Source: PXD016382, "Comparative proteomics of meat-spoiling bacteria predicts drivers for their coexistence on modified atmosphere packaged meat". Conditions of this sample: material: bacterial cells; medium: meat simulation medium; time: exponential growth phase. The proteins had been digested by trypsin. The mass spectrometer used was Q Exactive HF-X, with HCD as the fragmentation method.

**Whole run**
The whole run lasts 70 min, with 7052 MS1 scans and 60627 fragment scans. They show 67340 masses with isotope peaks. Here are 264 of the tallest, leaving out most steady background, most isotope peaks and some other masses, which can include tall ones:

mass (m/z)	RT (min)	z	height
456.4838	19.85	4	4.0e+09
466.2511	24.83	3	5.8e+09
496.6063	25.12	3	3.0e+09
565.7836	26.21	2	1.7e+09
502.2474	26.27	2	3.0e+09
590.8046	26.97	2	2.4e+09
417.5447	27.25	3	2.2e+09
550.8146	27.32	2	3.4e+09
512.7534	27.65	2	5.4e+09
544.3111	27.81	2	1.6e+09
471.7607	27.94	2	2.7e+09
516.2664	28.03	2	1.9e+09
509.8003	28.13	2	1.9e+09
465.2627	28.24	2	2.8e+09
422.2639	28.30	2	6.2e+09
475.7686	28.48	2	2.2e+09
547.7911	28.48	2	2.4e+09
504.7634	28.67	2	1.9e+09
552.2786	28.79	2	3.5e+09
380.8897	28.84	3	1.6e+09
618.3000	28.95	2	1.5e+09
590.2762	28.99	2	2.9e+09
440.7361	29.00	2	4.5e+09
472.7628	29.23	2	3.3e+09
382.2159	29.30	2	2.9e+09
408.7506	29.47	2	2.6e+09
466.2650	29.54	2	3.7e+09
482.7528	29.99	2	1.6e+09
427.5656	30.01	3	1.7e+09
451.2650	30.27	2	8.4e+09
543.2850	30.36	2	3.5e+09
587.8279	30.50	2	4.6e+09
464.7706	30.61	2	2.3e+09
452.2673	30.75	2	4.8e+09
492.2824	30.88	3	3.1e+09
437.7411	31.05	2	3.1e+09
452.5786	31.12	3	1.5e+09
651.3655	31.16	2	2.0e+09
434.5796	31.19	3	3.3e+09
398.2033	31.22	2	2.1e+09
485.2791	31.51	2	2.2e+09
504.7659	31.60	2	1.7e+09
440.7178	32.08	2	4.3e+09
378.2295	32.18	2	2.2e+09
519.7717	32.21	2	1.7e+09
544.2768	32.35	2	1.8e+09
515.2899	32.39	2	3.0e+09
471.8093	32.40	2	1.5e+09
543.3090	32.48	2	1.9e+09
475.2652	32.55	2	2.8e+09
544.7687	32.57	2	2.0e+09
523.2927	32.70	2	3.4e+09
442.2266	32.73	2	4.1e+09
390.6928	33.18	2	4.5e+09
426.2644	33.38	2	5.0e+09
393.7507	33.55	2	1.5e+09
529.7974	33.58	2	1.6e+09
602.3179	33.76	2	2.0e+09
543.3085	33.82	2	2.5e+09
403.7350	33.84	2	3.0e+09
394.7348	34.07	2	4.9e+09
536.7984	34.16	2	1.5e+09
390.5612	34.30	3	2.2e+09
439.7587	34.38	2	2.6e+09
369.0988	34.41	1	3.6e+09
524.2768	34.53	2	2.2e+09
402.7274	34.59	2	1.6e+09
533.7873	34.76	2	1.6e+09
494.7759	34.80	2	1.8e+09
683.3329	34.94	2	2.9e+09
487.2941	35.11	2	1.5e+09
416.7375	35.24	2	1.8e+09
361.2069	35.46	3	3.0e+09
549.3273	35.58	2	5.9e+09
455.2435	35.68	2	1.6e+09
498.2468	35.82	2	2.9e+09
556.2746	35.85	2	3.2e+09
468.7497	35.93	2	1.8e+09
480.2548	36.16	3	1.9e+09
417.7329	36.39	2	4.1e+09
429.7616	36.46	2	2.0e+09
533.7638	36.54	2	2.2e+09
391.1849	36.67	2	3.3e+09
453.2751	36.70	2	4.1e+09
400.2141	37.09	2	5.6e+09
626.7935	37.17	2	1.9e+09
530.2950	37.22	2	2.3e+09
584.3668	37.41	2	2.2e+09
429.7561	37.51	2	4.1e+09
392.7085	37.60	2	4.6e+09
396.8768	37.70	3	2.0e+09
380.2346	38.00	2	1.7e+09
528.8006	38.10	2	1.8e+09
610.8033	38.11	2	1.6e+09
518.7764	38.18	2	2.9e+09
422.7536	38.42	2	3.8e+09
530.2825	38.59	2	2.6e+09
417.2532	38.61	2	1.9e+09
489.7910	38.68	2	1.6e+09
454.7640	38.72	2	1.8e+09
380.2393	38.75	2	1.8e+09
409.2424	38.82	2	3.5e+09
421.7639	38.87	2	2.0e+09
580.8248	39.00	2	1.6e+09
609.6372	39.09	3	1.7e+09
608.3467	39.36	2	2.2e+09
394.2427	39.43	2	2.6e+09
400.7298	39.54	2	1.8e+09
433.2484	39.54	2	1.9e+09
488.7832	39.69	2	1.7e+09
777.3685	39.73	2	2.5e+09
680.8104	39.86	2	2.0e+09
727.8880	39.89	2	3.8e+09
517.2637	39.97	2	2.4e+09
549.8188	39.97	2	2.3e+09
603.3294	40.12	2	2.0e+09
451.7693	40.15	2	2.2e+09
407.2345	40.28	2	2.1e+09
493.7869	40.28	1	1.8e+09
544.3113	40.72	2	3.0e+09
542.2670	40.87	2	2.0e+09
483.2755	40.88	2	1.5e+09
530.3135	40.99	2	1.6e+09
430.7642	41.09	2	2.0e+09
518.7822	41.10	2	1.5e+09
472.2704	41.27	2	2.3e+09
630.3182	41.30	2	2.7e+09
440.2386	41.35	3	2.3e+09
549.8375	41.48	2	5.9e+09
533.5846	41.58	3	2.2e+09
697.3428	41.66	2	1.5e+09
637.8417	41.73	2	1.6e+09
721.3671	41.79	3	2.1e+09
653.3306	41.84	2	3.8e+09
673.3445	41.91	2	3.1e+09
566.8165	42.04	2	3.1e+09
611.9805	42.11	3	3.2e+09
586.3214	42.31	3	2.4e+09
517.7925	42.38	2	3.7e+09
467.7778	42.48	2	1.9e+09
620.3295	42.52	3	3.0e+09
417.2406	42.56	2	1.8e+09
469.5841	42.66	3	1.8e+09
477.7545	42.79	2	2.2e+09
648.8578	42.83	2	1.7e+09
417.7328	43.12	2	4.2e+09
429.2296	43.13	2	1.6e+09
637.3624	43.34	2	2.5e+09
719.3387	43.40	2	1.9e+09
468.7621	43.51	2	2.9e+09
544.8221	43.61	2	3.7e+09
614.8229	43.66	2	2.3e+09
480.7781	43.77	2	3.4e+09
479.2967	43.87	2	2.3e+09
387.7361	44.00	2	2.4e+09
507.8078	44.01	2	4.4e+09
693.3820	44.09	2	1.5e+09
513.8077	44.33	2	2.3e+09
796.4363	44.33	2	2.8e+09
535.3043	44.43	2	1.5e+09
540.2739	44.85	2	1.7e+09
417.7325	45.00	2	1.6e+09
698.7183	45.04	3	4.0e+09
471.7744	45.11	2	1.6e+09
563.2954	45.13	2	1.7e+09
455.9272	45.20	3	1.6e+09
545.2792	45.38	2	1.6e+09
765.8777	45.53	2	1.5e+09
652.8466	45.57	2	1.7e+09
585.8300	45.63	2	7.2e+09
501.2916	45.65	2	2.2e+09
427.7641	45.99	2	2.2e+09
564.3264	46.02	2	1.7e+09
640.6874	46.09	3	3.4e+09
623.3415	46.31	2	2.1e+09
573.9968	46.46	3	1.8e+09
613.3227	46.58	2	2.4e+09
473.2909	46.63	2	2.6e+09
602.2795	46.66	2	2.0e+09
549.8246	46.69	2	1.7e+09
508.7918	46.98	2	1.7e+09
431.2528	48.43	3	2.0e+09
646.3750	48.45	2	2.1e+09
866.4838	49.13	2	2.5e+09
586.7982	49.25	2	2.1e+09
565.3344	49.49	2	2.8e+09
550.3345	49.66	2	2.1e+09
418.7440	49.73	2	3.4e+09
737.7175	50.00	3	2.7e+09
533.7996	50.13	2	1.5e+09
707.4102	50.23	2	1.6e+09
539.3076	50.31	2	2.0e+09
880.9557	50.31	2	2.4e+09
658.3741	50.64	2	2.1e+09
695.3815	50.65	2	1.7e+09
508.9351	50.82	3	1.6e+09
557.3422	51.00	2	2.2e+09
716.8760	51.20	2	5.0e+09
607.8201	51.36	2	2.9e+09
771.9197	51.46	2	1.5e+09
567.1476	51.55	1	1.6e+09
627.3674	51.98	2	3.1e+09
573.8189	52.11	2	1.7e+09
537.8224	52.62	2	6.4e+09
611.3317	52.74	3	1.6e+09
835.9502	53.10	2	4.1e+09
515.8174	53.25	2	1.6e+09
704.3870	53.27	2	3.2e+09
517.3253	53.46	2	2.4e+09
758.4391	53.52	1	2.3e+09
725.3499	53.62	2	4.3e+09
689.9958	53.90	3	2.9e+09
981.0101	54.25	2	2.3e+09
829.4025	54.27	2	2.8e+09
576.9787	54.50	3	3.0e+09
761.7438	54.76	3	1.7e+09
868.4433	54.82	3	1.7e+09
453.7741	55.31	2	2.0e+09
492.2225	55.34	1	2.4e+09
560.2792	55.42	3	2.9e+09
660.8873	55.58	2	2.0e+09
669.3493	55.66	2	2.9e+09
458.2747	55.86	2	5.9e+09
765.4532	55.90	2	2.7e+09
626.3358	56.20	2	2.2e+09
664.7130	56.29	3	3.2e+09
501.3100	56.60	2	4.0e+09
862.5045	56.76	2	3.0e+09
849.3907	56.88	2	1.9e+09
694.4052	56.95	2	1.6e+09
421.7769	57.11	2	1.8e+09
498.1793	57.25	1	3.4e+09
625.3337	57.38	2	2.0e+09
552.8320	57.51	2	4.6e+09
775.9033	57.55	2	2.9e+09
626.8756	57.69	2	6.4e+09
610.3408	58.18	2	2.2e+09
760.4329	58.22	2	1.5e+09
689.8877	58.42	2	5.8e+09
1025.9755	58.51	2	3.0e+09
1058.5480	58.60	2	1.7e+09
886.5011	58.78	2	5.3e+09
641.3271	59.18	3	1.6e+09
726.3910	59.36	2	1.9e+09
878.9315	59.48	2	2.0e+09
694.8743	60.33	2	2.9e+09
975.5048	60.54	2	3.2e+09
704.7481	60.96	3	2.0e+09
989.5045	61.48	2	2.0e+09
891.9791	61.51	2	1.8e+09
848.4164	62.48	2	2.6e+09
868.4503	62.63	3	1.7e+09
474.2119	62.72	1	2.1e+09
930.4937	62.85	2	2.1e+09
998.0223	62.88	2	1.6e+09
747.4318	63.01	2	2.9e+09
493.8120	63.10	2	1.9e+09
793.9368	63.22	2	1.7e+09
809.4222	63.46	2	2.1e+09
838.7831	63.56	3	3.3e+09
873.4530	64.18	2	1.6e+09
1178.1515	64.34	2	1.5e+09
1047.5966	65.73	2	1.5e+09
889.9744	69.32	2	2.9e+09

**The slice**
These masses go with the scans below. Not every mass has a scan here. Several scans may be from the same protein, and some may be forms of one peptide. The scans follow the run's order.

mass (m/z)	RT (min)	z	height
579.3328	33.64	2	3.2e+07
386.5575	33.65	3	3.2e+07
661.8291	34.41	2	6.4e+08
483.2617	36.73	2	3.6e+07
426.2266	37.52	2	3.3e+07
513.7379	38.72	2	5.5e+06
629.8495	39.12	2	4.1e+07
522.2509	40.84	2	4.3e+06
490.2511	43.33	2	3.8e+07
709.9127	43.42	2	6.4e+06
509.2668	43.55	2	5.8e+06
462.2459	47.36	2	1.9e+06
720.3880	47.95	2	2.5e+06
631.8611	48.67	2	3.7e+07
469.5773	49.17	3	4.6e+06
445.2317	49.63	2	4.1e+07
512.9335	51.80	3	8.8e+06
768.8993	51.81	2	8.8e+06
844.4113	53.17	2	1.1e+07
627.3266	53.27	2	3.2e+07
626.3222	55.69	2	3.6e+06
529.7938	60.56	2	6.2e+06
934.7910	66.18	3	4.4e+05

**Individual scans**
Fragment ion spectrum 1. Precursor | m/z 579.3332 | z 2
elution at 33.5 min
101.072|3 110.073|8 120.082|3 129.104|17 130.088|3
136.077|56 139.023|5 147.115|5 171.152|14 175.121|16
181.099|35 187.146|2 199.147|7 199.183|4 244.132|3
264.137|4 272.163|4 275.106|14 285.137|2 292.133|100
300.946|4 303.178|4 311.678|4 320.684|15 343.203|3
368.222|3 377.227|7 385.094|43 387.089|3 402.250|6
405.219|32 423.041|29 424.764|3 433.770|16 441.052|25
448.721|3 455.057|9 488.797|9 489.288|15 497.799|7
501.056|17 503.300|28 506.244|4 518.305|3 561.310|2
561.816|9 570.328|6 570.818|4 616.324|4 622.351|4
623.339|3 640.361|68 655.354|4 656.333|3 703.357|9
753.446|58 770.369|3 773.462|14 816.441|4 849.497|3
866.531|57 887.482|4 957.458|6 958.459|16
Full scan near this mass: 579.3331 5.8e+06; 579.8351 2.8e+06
Interpretation: YQIIHTVQR 99%
From: bis(5'-nucleosyl)-tetraphosphatase (symmetrical) (yqeK, A0AB35FY32)
Fragment assignments: [(175.121, "y1"), (303.178, "y2"), (402.250, "y3"), (503.300, "y4"), (640.361, "y5"), (320.684, "y5^2"), (753.446, "y6"), (377.227, "y6^2"), (866.531, "y7"), (433.770, "y7^2"), (497.799, "y8^2"), (292.133, "b2"), (405.219, "b3"), (518.305, "b4"), (622.351, "y5-H2O"), (623.339, "y5-NH3"), (311.678, "y5-H2O^2"), (368.222, "y6-H2O^2"), (849.497, "y7-NH3"), (424.764, "y7-H2O^2"), (488.797, "y8-H2O^2"), (489.288, "y8-NH3^2"), (275.106, "b2-NH3"), (264.137, "a2"), (570.328, "parent-H2O^2"), (570.818, "parent-NH3^2"), (101.072, "immonium Q"), (110.073, "immonium H"), (136.077, "immonium Y")]
Likely also present: SALALSGGQAQR, charge 2, m/z 579.82; its peaks: b3 272.163, b4 343.203, y6 616.324, y7 703.357, y8 816.441, y9 887.482

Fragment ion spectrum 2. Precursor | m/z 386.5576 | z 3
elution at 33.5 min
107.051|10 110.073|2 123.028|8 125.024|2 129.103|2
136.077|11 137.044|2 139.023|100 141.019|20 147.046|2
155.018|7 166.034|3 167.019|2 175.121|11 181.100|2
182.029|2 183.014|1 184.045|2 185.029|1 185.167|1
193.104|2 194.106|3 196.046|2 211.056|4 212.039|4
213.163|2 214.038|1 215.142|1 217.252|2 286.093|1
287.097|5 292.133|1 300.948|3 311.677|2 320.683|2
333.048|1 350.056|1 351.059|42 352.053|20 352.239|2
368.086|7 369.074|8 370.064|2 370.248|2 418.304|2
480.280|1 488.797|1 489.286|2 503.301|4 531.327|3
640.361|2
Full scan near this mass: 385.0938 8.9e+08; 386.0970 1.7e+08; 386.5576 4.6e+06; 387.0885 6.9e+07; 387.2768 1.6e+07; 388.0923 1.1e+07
Same neutral mass as scan 1, at another charge and at about the same time. Recurring here: that scan's b2, y1, y4, y5 and y5^2.
Interpretation: YQIIHTVQR 90%
From: bis(5'-nucleosyl)-tetraphosphatase (symmetrical) (yqeK, A0AB35FY32)
Fragment assignments: [(175.121, "y1"), (503.301, "y4"), (640.361, "y5"), (320.683, "y5^2"), (292.133, "b2"), (311.677, "y5-H2O^2"), (488.797, "y8-H2O^2"), (489.286, "y8-NH3^2"), (110.073, "immonium H"), (136.077, "immonium Y")]

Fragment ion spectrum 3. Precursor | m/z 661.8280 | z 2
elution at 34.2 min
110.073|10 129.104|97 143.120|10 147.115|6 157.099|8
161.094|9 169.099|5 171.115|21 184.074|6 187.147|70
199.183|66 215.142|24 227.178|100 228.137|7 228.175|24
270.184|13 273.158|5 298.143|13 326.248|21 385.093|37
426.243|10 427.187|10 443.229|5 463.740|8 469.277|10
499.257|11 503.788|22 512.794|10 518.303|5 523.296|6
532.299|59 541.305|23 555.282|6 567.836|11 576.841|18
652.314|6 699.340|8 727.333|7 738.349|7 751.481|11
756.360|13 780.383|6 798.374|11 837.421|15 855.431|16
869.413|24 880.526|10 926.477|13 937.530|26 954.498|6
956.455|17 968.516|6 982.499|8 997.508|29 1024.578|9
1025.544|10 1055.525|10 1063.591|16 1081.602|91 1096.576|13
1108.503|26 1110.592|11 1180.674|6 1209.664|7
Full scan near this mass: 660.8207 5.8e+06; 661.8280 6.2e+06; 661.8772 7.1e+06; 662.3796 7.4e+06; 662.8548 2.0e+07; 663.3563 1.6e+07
Interpretation: TLSSTDQWQEK 60%
From: Signal peptidase I (lepB, A0ABS7V3V7), if the peptide is right
Fragment assignments: [(147.115, "y1"), (1108.503, "y9"), (215.142, "b2"), (187.147, "a2")]

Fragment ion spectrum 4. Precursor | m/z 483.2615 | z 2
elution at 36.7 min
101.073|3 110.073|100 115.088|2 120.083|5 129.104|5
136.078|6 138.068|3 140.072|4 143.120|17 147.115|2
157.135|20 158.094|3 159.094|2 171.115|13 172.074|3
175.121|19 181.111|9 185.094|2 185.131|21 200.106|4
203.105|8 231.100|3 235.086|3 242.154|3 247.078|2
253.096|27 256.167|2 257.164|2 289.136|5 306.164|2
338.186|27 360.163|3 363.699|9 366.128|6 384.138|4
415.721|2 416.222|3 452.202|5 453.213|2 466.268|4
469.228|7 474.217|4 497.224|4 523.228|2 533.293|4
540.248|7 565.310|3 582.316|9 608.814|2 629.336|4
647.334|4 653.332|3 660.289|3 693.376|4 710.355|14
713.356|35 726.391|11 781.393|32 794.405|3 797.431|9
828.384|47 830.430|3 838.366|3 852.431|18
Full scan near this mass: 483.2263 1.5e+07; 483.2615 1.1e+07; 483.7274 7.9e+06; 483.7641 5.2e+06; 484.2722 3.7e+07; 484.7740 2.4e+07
Interpretation: IAAGLSDYR 99%
From: bis(5'-nucleosyl)-tetraphosphatase (symmetrical) (yqeK, A0AB35FY32)
Fragment assignments: [(175.121, "y1"), (338.186, "y2"), (453.213, "y3"), (540.248, "y4"), (653.332, "y5"), (710.355, "y6"), (781.393, "y7"), (852.431, "y8"), (185.131, "b2"), (256.167, "b3"), (158.094, "y1-NH3"), (157.135, "a2"), (200.106, "AAG internal"), (242.154, "AGL internal"), (136.078, "immonium Y")]
Likely also present: HDMLYMR, charge 2, m/z 483.23; its peaks: b2 253.096, y2 306.164, b3 384.138, y3 469.228, b4 497.224, y4 582.316, b5 660.289, y5 713.356, y6 828.384

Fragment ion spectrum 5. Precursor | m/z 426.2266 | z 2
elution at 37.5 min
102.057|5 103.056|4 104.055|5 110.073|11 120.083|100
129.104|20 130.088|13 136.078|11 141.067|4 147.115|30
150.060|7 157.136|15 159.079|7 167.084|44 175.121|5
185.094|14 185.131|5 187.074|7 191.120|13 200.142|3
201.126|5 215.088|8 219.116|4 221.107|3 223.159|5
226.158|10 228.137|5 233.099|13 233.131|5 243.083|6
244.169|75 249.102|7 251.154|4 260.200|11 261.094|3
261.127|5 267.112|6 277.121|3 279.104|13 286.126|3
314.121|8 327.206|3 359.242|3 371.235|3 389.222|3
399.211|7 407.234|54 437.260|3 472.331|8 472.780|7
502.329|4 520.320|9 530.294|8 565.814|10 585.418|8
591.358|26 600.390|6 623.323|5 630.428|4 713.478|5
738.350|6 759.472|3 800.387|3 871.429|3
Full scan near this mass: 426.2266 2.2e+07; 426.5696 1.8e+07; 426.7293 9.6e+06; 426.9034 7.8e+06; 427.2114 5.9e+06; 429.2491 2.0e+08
Interpretation: EMAIYPK 99%
From: bis(5'-nucleosyl)-tetraphosphatase (symmetrical) (yqeK, A0AB35FY32)
Fragment assignments: [(147.115, "y1"), (244.169, "y2"), (407.234, "y3"), (520.320, "y4"), (591.358, "y5"), (261.094, "b2"), (129.104, "y1-H2O"), (130.088, "y1-NH3"), (226.158, "y2-H2O"), (389.222, "y3-H2O"), (243.083, "b2-H2O"), (314.121, "b3-H2O"), (102.057, "a1"), (233.099, "a2"), (104.055, "immonium M"), (136.078, "immonium Y")]

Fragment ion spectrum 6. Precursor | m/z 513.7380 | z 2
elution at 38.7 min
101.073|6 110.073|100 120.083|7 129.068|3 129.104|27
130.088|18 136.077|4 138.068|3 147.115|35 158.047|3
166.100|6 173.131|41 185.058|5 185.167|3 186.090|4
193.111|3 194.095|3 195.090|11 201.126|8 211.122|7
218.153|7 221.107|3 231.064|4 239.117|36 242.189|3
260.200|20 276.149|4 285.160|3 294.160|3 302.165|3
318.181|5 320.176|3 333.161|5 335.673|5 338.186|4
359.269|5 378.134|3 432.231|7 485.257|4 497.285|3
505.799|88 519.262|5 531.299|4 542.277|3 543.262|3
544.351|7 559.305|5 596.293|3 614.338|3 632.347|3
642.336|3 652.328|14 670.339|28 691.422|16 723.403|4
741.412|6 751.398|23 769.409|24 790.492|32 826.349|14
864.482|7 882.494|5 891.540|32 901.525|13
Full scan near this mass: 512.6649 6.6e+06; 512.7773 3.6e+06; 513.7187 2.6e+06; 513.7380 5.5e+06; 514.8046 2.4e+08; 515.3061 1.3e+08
Interpretation: no reliable match

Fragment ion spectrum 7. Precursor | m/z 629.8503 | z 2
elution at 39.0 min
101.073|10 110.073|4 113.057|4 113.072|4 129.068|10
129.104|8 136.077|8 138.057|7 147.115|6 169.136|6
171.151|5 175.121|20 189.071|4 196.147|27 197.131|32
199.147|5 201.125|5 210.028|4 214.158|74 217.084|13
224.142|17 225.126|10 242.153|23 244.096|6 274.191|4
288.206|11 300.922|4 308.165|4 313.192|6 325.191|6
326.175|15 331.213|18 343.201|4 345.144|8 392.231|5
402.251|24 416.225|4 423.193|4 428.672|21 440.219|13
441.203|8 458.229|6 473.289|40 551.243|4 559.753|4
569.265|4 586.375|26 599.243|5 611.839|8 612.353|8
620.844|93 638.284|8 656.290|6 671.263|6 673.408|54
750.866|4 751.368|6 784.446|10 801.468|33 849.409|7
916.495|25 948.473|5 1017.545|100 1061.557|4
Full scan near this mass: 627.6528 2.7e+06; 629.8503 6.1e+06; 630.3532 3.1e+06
Interpretation: QITDQSLAAGVR 99%
From: bis(5'-nucleosyl)-tetraphosphatase (symmetrical) (yqeK, A0AB35FY32)
Fragment assignments: [(175.121, "y1"), (274.191, "y2"), (331.213, "y3"), (402.251, "y4"), (473.289, "y5"), (586.375, "y6"), (673.408, "y7"), (801.468, "y8"), (916.495, "y9"), (1017.545, "y10"), (242.153, "b2"), (343.201, "b3"), (458.229, "b4"), (784.446, "y8-NH3"), (392.231, "y8-H2O^2"), (224.142, "b2-H2O"), (225.126, "b2-NH3"), (325.191, "b3-H2O"), (326.175, "b3-NH3"), (440.219, "b4-H2O"), (441.203, "b4-NH3"), (569.265, "b5-NH3"), (656.290, "b6-NH3"), (101.073, "a1"), (214.158, "a2"), (620.844, "parent-H2O^2"), (129.068, "AG internal"), (201.125, "SL internal"), (217.084, "TD internal"), (244.096, "DQ internal"), (313.192, "LAAG internal"), (345.144, "TDQ internal")]

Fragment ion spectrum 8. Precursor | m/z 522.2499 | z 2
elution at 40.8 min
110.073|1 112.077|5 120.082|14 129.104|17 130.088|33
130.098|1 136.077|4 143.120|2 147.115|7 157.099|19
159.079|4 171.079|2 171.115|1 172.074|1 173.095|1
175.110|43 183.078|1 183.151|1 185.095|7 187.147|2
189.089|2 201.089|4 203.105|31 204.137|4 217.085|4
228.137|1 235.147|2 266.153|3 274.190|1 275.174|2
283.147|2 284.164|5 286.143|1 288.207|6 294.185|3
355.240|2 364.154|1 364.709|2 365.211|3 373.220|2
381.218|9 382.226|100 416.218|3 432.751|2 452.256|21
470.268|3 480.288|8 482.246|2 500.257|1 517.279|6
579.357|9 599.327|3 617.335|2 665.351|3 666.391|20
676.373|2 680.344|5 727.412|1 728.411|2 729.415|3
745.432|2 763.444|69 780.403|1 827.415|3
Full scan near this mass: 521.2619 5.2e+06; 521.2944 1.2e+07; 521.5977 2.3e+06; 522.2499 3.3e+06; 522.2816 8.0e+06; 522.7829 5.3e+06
Interpretation: TDFYGGDLR 90%
From: Neopullulanase (C122C_0551, A0ABP2B3T5)
Fragment assignments: [(288.207, "y2"), (517.279, "y5"), (680.344, "y6"), (827.415, "y7"), (217.085, "b2"), (364.154, "b3"), (500.257, "y5-NH3"), (189.089, "a2"), (120.082, "immonium F"), (136.077, "immonium Y")]

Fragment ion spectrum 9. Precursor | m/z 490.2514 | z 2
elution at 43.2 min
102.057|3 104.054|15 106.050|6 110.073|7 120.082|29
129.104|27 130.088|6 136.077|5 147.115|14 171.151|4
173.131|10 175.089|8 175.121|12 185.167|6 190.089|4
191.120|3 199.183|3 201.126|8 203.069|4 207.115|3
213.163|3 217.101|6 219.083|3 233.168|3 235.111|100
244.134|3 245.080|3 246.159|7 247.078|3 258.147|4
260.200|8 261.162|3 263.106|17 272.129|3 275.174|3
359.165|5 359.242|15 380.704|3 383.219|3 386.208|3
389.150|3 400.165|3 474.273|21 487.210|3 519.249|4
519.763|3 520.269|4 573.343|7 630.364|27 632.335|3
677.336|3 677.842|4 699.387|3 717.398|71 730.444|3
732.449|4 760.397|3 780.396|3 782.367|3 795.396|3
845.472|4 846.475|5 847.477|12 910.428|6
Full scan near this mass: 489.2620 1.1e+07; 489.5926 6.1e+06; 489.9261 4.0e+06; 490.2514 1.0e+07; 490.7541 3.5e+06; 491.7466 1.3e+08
Interpretation: DFSGVDIAR 99%
From: bis(5'-nucleosyl)-tetraphosphatase (symmetrical) (yqeK, A0AB35FY32)
Fragment assignments: [(175.121, "y1"), (246.159, "y2"), (359.242, "y3"), (474.273, "y4"), (573.343, "y5"), (630.364, "y6"), (717.398, "y7"), (263.106, "b2"), (699.387, "y7-H2O"), (389.150, "b4-H2O"), (235.111, "a2"), (244.134, "SGV internal"), (272.129, "GVD internal"), (120.082, "immonium F")]
Likely also present: ISDIKDYLDEQK, charge 3, m/z 489.59; its peaks: y1 147.115, b2 201.126, y2 275.174, y4 519.249, y5 632.335, y6 795.396, y7 910.428

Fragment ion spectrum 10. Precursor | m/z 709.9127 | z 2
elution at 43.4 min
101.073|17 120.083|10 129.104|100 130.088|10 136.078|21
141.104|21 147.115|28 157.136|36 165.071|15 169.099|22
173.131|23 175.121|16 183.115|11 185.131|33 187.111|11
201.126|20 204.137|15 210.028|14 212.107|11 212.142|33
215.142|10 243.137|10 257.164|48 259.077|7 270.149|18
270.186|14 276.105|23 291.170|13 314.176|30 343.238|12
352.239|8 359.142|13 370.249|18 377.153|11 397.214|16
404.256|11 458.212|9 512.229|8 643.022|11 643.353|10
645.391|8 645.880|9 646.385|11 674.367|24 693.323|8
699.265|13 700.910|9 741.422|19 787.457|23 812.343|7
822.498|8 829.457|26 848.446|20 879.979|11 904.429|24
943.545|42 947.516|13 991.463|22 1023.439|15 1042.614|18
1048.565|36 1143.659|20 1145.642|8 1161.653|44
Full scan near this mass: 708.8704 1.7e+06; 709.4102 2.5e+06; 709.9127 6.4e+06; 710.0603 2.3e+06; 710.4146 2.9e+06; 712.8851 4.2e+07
Interpretation: RIIGLPGDTVSYK 55%; else LAAKKM(+15.99)INELSGK 20%
The fragments do not clearly separate these candidates.
From: Signal peptidase I (lepB, A0ABS7V3V7), if the peptide is right
Fragment assignments for the leading candidate: [(147.115, "y1"), (397.214, "y3"), (822.498, "b8"), (130.088, "y1-NH3"), (700.910, "parent-H2O^2"), (136.078, "immonium Y")]

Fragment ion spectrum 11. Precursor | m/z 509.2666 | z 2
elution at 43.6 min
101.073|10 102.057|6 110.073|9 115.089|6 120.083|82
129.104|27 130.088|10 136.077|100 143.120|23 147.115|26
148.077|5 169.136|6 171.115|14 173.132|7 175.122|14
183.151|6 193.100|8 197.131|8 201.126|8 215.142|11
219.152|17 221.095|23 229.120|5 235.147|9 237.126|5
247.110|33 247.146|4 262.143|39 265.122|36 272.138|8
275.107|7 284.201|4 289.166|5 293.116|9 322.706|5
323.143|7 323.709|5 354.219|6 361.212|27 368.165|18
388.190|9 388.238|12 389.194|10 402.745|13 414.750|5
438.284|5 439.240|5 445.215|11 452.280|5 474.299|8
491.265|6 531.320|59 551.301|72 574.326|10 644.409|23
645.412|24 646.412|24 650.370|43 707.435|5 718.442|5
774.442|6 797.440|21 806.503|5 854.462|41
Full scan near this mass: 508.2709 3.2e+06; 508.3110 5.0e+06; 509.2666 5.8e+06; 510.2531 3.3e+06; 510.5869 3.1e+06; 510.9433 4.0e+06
Interpretation: YGFVYVNR 99%
From: Glycoside hydrolase family 1 protein (KII88_00225, A0AB35FWC5)
Fragment assignments: [(175.122, "y1"), (289.166, "y2"), (388.238, "y3"), (551.301, "y4"), (650.370, "y5"), (797.440, "y6"), (854.462, "y7"), (221.095, "b2"), (368.165, "b3"), (272.138, "y2-NH3"), (193.100, "a2"), (219.152, "FV-CO internal"), (247.146, "FV internal"), (120.083, "immonium F"), (136.077, "immonium Y")]

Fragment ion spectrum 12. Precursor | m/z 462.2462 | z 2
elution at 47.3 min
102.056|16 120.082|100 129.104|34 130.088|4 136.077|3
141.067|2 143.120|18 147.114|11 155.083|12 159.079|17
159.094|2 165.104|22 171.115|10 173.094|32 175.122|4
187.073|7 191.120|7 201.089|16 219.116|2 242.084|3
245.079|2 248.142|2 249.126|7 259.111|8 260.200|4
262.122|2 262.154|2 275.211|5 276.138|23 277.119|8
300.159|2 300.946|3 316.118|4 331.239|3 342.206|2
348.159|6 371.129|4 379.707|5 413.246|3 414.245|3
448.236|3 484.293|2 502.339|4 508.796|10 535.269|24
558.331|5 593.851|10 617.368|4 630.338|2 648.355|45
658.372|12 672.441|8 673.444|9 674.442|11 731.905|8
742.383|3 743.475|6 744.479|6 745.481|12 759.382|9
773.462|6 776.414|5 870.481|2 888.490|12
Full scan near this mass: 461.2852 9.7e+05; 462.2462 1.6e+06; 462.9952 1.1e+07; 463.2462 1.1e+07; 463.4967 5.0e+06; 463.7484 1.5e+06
Interpretation: FQISWSR 99%
From: Glycoside hydrolase family 1 protein (KII88_00225, A0AB35FWC5)
Fragment assignments: [(175.122, "y1"), (262.154, "y2"), (448.236, "y3"), (535.269, "y4"), (648.355, "y5"), (776.414, "y6"), (276.138, "b2"), (630.338, "y5-H2O"), (759.382, "y6-NH3"), (379.707, "y6-H2O^2"), (259.111, "b2-NH3"), (248.142, "a2"), (120.082, "immonium F"), (159.094, "immonium W")]
Likely also present: AEDAFEAVKDGVDNLKK, charge 4, m/z 463.00; its peaks: y1 147.114, b2 201.089, y2 275.211, b3 316.118, y4 502.339, y5 617.368, y7 773.462, y8 888.490

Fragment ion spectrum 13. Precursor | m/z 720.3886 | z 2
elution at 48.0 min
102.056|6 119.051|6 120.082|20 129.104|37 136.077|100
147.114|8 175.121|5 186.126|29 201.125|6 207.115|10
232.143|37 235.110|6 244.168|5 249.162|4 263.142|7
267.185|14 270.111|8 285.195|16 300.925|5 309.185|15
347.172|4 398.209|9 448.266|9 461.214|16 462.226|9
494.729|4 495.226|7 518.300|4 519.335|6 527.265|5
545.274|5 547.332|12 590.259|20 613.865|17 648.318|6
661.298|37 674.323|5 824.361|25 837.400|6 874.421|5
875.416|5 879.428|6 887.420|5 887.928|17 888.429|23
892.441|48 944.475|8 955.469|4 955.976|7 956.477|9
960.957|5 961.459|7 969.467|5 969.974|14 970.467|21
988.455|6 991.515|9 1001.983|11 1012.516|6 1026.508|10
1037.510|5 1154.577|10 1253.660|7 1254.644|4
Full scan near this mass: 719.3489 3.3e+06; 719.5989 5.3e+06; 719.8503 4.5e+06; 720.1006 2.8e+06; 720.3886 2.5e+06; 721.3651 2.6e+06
Interpretation: GKVYVPFWNSNK with an M+1 precursor 99%
From: Signal peptidase I (lepB, A0ABS7V3V7)
Fragment assignments: [(147.114, "y1"), (648.318, "y5"), (892.441, "y7"), (991.515, "y8"), (1154.577, "y9"), (186.126, "b2"), (285.195, "b3"), (448.266, "b4"), (547.332, "b5"), (129.104, "y1-H2O"), (875.416, "y7-NH3"), (267.185, "b3-H2O"), (519.335, "a5"), (120.082, "immonium F"), (136.077, "immonium Y")]

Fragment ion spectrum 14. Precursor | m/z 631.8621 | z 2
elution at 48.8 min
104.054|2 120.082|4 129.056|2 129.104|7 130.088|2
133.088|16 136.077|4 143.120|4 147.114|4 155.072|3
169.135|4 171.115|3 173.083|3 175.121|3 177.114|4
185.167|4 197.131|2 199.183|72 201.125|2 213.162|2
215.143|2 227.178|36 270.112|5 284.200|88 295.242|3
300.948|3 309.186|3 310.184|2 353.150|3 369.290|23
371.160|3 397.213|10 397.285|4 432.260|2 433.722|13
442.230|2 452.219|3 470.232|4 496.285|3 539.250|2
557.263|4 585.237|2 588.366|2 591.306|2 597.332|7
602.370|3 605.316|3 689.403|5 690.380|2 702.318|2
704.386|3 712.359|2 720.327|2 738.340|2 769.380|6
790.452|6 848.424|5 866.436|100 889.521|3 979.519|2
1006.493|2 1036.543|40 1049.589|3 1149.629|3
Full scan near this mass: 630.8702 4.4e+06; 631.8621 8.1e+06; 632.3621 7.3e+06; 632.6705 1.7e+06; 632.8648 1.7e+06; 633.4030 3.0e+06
Interpretation: IIGLPGDTVSYK 99%
From: Signal peptidase I (lepB, A0ABS7V3V7)
Fragment assignments: [(147.114, "y1"), (397.213, "y3"), (496.285, "y4"), (597.332, "y5"), (712.359, "y6"), (769.380, "y7"), (866.436, "y8"), (433.722, "y8^2"), (979.519, "y9"), (1036.543, "y10"), (1149.629, "y11"), (227.178, "b2"), (284.200, "b3"), (397.285, "b4"), (129.104, "y1-H2O"), (130.088, "y1-NH3"), (848.424, "y8-H2O"), (199.183, "a2"), (369.290, "a4"), (143.120, "IG-CO internal"), (171.115, "IG internal"), (201.125, "TV internal"), (270.112, "PGD internal"), (371.160, "PGDT internal"), (470.232, "PGDTV internal"), (557.263, "PGDTVS internal"), (136.077, "immonium Y")]

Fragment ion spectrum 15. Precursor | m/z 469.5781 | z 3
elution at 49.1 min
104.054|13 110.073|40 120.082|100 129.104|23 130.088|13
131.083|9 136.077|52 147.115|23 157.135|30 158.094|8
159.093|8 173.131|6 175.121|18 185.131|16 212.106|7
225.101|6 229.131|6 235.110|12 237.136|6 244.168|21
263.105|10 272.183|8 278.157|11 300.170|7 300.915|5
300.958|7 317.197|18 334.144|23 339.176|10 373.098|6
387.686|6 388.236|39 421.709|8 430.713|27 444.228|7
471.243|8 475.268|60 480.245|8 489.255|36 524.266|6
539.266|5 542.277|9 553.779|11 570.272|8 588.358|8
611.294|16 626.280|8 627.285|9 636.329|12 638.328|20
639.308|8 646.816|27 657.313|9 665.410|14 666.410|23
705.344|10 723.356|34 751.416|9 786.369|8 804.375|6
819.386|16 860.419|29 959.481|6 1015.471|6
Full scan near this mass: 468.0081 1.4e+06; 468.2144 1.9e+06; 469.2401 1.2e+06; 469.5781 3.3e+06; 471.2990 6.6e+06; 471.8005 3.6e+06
Interpretation: IADFVHSFPNMK with an M+1 precursor 99%
From: Glycoside hydrolase family 1 protein (KII88_00225, A0AB35FWC5)
Fragment assignments: [(147.115, "y1"), (278.157, "y2"), (489.255, "y4"), (636.329, "y5"), (723.356, "y6"), (860.419, "y7"), (430.713, "y7^2"), (959.481, "y8"), (480.245, "y8^2"), (553.779, "y9^2"), (611.294, "y10^2"), (646.816, "y11^2"), (185.131, "b2"), (129.104, "y1-H2O"), (130.088, "y1-NH3"), (705.344, "y6-H2O"), (421.709, "y7-H2O^2"), (471.243, "y8-H2O^2"), (157.135, "a2"), (212.106, "PN internal"), (225.101, "HS internal"), (235.110, "SF internal"), (237.136, "VH internal"), (263.105, "DF internal"), (334.144, "ADF internal"), (104.054, "immonium M"), (110.073, "immonium H"), (120.082, "immonium F")]

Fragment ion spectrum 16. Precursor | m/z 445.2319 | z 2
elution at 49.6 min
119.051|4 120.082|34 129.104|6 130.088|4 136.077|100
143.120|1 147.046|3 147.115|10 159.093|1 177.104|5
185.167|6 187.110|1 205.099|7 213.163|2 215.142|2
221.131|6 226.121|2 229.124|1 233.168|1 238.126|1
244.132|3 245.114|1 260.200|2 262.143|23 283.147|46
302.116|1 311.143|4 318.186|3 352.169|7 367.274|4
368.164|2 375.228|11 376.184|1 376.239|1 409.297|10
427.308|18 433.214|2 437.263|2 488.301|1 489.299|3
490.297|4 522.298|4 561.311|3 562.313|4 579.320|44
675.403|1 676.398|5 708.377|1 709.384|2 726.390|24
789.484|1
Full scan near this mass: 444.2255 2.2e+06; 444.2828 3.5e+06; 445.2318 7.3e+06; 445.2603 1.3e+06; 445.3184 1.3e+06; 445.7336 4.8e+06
Interpretation: YFGFIDK 99%
From: Signal peptidase I (lepB, A0ABS7V3V7)
Fragment assignments: [(147.115, "y1"), (262.143, "y2"), (375.228, "y3"), (522.298, "y4"), (579.320, "y5"), (726.390, "y6"), (311.143, "b2"), (368.164, "b3"), (129.104, "y1-H2O"), (130.088, "y1-NH3"), (244.132, "y2-H2O"), (245.114, "y2-NH3"), (561.311, "y5-H2O"), (708.377, "y6-H2O"), (283.147, "a2"), (177.104, "FG-CO internal"), (205.099, "FG internal"), (318.186, "GFI internal"), (352.169, "FGF internal"), (433.214, "GFID internal"), (120.082, "immonium F"), (136.077, "immonium Y")]

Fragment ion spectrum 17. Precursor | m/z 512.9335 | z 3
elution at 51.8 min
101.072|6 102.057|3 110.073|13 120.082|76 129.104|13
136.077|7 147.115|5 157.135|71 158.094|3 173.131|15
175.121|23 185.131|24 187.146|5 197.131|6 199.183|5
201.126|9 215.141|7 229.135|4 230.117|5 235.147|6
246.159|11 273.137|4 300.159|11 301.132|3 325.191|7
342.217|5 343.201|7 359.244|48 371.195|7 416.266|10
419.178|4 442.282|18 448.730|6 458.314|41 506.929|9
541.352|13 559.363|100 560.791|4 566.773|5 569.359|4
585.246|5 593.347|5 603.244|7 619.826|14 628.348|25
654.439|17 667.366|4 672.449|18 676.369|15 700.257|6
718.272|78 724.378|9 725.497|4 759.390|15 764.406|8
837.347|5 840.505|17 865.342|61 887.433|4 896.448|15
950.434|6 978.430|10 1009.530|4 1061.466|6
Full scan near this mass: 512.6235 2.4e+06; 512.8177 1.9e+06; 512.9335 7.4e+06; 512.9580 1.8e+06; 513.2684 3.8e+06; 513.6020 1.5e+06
Interpretation: ERSDDDFLTVIAR 99%
From: bis(5'-nucleosyl)-tetraphosphatase (symmetrical) (yqeK, A0AB35FY32)
Fragment assignments: [(175.121, "y1"), (246.159, "y2"), (359.244, "y3"), (458.314, "y4"), (559.363, "y5"), (672.449, "y6"), (603.244, "b5"), (718.272, "b6"), (865.342, "b7"), (978.430, "b8"), (158.094, "y1-NH3"), (229.135, "y2-NH3"), (342.217, "y3-NH3"), (541.352, "y5-H2O"), (654.439, "y6-H2O"), (700.257, "b6-H2O"), (1061.466, "b9-H2O"), (102.057, "a1"), (837.347, "a7"), (950.434, "a8"), (506.929, "parent-H2O^3"), (173.131, "TV-CO internal"), (187.146, "LT-CO internal"), (197.131, "LT-H2O internal"), (201.126, "TV internal"), (215.141, "LT internal"), (120.082, "immonium F")]
Likely also present: AILTQLHMPDLQR, charge 3, m/z 512.62; its peaks: b2 185.131, y3 416.266, y5 628.348, y6 759.390, y7 896.448, y8 1009.530

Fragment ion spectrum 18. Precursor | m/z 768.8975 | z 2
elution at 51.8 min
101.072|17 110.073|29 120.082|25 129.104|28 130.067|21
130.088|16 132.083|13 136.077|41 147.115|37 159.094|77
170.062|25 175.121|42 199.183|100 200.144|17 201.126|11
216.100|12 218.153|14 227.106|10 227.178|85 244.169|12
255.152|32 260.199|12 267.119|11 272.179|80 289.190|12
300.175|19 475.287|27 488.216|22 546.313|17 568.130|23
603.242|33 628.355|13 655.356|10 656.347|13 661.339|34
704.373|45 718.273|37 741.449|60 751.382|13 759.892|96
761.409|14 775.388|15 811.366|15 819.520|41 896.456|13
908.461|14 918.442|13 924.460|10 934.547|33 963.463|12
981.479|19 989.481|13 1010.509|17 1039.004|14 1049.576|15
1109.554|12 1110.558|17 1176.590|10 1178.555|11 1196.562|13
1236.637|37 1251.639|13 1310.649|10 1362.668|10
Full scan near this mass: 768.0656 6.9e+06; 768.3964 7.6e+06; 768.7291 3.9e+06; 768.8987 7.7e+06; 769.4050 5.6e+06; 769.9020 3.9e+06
Same neutral mass as scan 17, in a different charge state and at about the same time. Recurring here: that scan's b5, b6 and y1.
Interpretation: ERSDDDFLTVIAR 99%
From: bis(5'-nucleosyl)-tetraphosphatase (symmetrical) (yqeK, A0AB35FY32)
Fragment assignments: [(175.121, "y1"), (819.520, "y7"), (934.547, "y8"), (1049.576, "y9"), (1251.639, "y11"), (704.373, "y12^2"), (488.216, "b4"), (603.242, "b5"), (718.273, "b6"), (1178.555, "b10"), (1362.668, "b12"), (759.892, "parent-H2O^2"), (120.082, "immonium F")]

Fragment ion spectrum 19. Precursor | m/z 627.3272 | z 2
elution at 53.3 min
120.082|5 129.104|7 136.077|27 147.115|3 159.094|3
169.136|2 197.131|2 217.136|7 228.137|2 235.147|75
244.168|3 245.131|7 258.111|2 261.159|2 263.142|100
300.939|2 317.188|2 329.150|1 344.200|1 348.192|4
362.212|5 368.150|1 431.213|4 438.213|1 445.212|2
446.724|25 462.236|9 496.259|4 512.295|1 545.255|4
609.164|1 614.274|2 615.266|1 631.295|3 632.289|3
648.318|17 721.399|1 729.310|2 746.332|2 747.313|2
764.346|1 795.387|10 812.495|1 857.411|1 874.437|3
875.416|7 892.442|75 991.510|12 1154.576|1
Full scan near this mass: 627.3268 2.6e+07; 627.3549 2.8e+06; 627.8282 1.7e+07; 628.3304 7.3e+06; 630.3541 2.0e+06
Interpretation: VYVPFWNSNK 99%
From: Signal peptidase I (lepB, A0ABS7V3V7)
Fragment assignments: [(147.115, "y1"), (261.159, "y2"), (348.192, "y3"), (462.236, "y4"), (648.318, "y5"), (795.387, "y6"), (892.442, "y7"), (446.724, "y7^2"), (991.510, "y8"), (496.259, "y8^2"), (1154.576, "y9"), (263.142, "b2"), (362.212, "b3"), (129.104, "y1-H2O"), (445.212, "y4-NH3"), (631.295, "y5-NH3"), (874.437, "y7-H2O"), (875.416, "y7-NH3"), (438.213, "y7-NH3^2"), (245.131, "b2-H2O"), (344.200, "b3-H2O"), (235.147, "a2"), (169.136, "VP-CO internal"), (197.131, "VP internal"), (431.213, "PFW internal"), (545.255, "PFWN internal"), (632.289, "PFWNS internal"), (746.332, "PFWNSN internal"), (120.082, "immonium F"), (136.077, "immonium Y"), (159.094, "immonium W")]

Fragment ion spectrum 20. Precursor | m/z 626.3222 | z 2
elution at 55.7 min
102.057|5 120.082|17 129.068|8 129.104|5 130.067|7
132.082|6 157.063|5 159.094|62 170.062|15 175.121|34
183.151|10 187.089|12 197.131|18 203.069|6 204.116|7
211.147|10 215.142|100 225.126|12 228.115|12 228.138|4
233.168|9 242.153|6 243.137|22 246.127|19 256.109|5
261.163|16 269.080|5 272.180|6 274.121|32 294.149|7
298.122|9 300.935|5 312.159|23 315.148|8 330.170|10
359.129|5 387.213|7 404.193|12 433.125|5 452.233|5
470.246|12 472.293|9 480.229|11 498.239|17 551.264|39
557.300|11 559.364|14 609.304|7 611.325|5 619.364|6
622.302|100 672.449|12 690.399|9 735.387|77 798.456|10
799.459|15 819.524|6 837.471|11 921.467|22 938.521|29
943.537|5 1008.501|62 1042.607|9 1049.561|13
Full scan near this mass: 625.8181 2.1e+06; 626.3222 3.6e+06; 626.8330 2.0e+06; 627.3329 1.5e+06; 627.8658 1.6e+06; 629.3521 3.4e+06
Relative to scan 17, this peptide measures about 285.15 Da lighter. Recurring here: that scan's y1, y5 and y6. Shifted by that mass: scan 17's b6 to 433.125 (b4 here).
Interpretation: SDDDFLTVIAR 90%
From: bis(5'-nucleosyl)-tetraphosphatase (symmetrical) (yqeK, A0AB35FY32)
Fragment assignments: [(175.121, "y1"), (559.364, "y5"), (672.449, "y6"), (819.524, "y7"), (203.069, "b2"), (433.125, "b4"), (120.082, "immonium F")]
Likely also present: EISWLAFNDR, charge 2, m/z 625.83; its peaks: b2 243.137, b3 330.170, y3 404.193, y4 551.264, y5 622.302, y6 735.387, y7 921.467, y8 1008.501

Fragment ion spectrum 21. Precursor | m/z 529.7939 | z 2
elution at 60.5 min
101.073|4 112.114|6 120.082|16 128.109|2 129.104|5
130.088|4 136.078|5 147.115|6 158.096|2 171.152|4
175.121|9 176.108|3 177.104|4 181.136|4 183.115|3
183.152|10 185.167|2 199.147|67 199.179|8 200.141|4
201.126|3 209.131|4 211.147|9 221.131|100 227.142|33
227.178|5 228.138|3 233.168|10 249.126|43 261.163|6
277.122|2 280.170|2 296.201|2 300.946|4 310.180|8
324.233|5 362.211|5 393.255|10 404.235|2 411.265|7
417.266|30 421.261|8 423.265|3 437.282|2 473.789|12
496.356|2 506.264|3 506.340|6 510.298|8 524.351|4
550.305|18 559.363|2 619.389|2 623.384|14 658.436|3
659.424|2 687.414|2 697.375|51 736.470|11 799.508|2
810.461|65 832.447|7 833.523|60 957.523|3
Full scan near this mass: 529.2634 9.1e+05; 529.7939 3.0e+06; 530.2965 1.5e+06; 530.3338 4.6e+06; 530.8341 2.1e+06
Interpretation: TFLFEFVR 99%
From: Signal peptidase I (lepB, A0ABS7V3V7)
Fragment assignments: [(175.121, "y1"), (421.261, "y3"), (550.305, "y4"), (697.375, "y5"), (810.461, "y6"), (957.523, "y7"), (249.126, "b2"), (362.211, "b3"), (158.096, "y1-NH3"), (404.235, "y3-NH3"), (221.131, "a2"), (233.168, "FL-CO internal"), (261.163, "FL internal"), (277.122, "FE internal"), (120.082, "immonium F")]

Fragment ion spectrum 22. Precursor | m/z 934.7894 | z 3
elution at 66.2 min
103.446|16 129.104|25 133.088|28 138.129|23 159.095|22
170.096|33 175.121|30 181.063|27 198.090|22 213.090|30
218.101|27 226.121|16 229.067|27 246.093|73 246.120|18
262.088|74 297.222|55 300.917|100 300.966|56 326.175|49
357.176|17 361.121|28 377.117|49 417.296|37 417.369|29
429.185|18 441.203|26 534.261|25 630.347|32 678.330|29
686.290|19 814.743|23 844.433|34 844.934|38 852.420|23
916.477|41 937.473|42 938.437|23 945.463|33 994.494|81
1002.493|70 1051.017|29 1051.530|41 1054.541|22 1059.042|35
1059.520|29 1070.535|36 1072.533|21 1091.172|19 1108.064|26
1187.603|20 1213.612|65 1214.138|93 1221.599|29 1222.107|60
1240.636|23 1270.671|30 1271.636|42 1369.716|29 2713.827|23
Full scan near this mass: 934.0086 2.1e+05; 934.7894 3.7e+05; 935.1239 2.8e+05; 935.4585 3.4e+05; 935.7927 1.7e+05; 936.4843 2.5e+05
Interpretation: NMDPDLINWGNYIWHGVVGAEM(+15.99)VR 90%
From: bis(5'-nucleosyl)-tetraphosphatase (symmetrical) (yqeK, A0AB35FY32)
Fragment assignments: [(175.121, "y1"), (678.330, "y6"), (1070.535, "y10"), (1369.716, "y12"), (852.420, "y15^2"), (945.463, "y16^2"), (1002.493, "y17^2"), (1059.042, "y18^2"), (1221.599, "y21^2"), (814.743, "y21^3"), (246.093, "b2"), (361.121, "b3"), (686.290, "b6"), (916.477, "y9-NH3"), (229.067, "b2-NH3"), (218.101, "a2"), (326.175, "PDL internal"), (441.203, "DPDL internal"), (159.095, "immonium W"), (1222.107, "y21^2 iso1")]

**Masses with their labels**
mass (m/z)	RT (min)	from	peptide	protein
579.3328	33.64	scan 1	YQIIHTVQR	yqeK
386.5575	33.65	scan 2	YQIIHTVQR	yqeK
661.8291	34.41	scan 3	TLSSTDQWQEK (uncertain)	lepB, if the peptide is right
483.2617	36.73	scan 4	IAAGLSDYR	yqeK
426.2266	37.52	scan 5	EMAIYPK	yqeK
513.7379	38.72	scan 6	unknown	-
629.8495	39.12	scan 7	QITDQSLAAGVR	yqeK
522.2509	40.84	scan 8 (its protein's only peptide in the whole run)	TDFYGGDLR	Neopullulanase (A0ABP2B3T5) (rests on one peptide)
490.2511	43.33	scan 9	DFSGVDIAR	yqeK
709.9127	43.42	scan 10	RIIGLPGDTVSYK (uncertain)	lepB, if the peptide is right
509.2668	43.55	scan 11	YGFVYVNR	Glycoside hydrolase family 1 protein (A0AB35FWC5)
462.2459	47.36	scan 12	FQISWSR	Glycoside hydrolase family 1 protein (A0AB35FWC5)
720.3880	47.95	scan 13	GKVYVPFWNSNK with an M+1 precursor	lepB
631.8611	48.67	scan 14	IIGLPGDTVSYK	lepB
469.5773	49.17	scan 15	IADFVHSFPNMK with an M+1 precursor	Glycoside hydrolase family 1 protein (A0AB35FWC5)
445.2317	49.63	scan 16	YFGFIDK	lepB
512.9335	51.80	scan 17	ERSDDDFLTVIAR	yqeK
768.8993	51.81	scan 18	ERSDDDFLTVIAR	yqeK
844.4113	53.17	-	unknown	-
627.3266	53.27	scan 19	VYVPFWNSNK	lepB
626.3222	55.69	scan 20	SDDDFLTVIAR	yqeK
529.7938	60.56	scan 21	TFLFEFVR	lepB
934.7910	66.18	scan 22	NMDPDLINWGNYIWHGVVGAEM(+15.99)VR	yqeK

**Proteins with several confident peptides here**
- Scans 1, 2, 4, 5, 7, 9, 17, 18, 20 and 22: 8 peptides of bis(5'-nucleosyl)-tetraphosphatase (symmetrical) (yqeK, A0AB35FY32). These scans cover residues 16-24, 61-73, 75-98, 141-170 and 175-181 of its 193 residues.
- Scans 11, 12 and 15: 3 peptides of Glycoside hydrolase family 1 protein (KII88_00225, A0AB35FWC5). These scans cover residues 70-76, 198-209 and 419-426 of its 460 residues.
- Scans 13, 14, 16, 19 and 21: 5 peptides of Signal peptidase I (lepB, A0ABS7V3V7). These scans cover residues 28-35, 87-98, 172-178 and 183-194 of its 210 residues. Scans 3 and 10 may belong here too.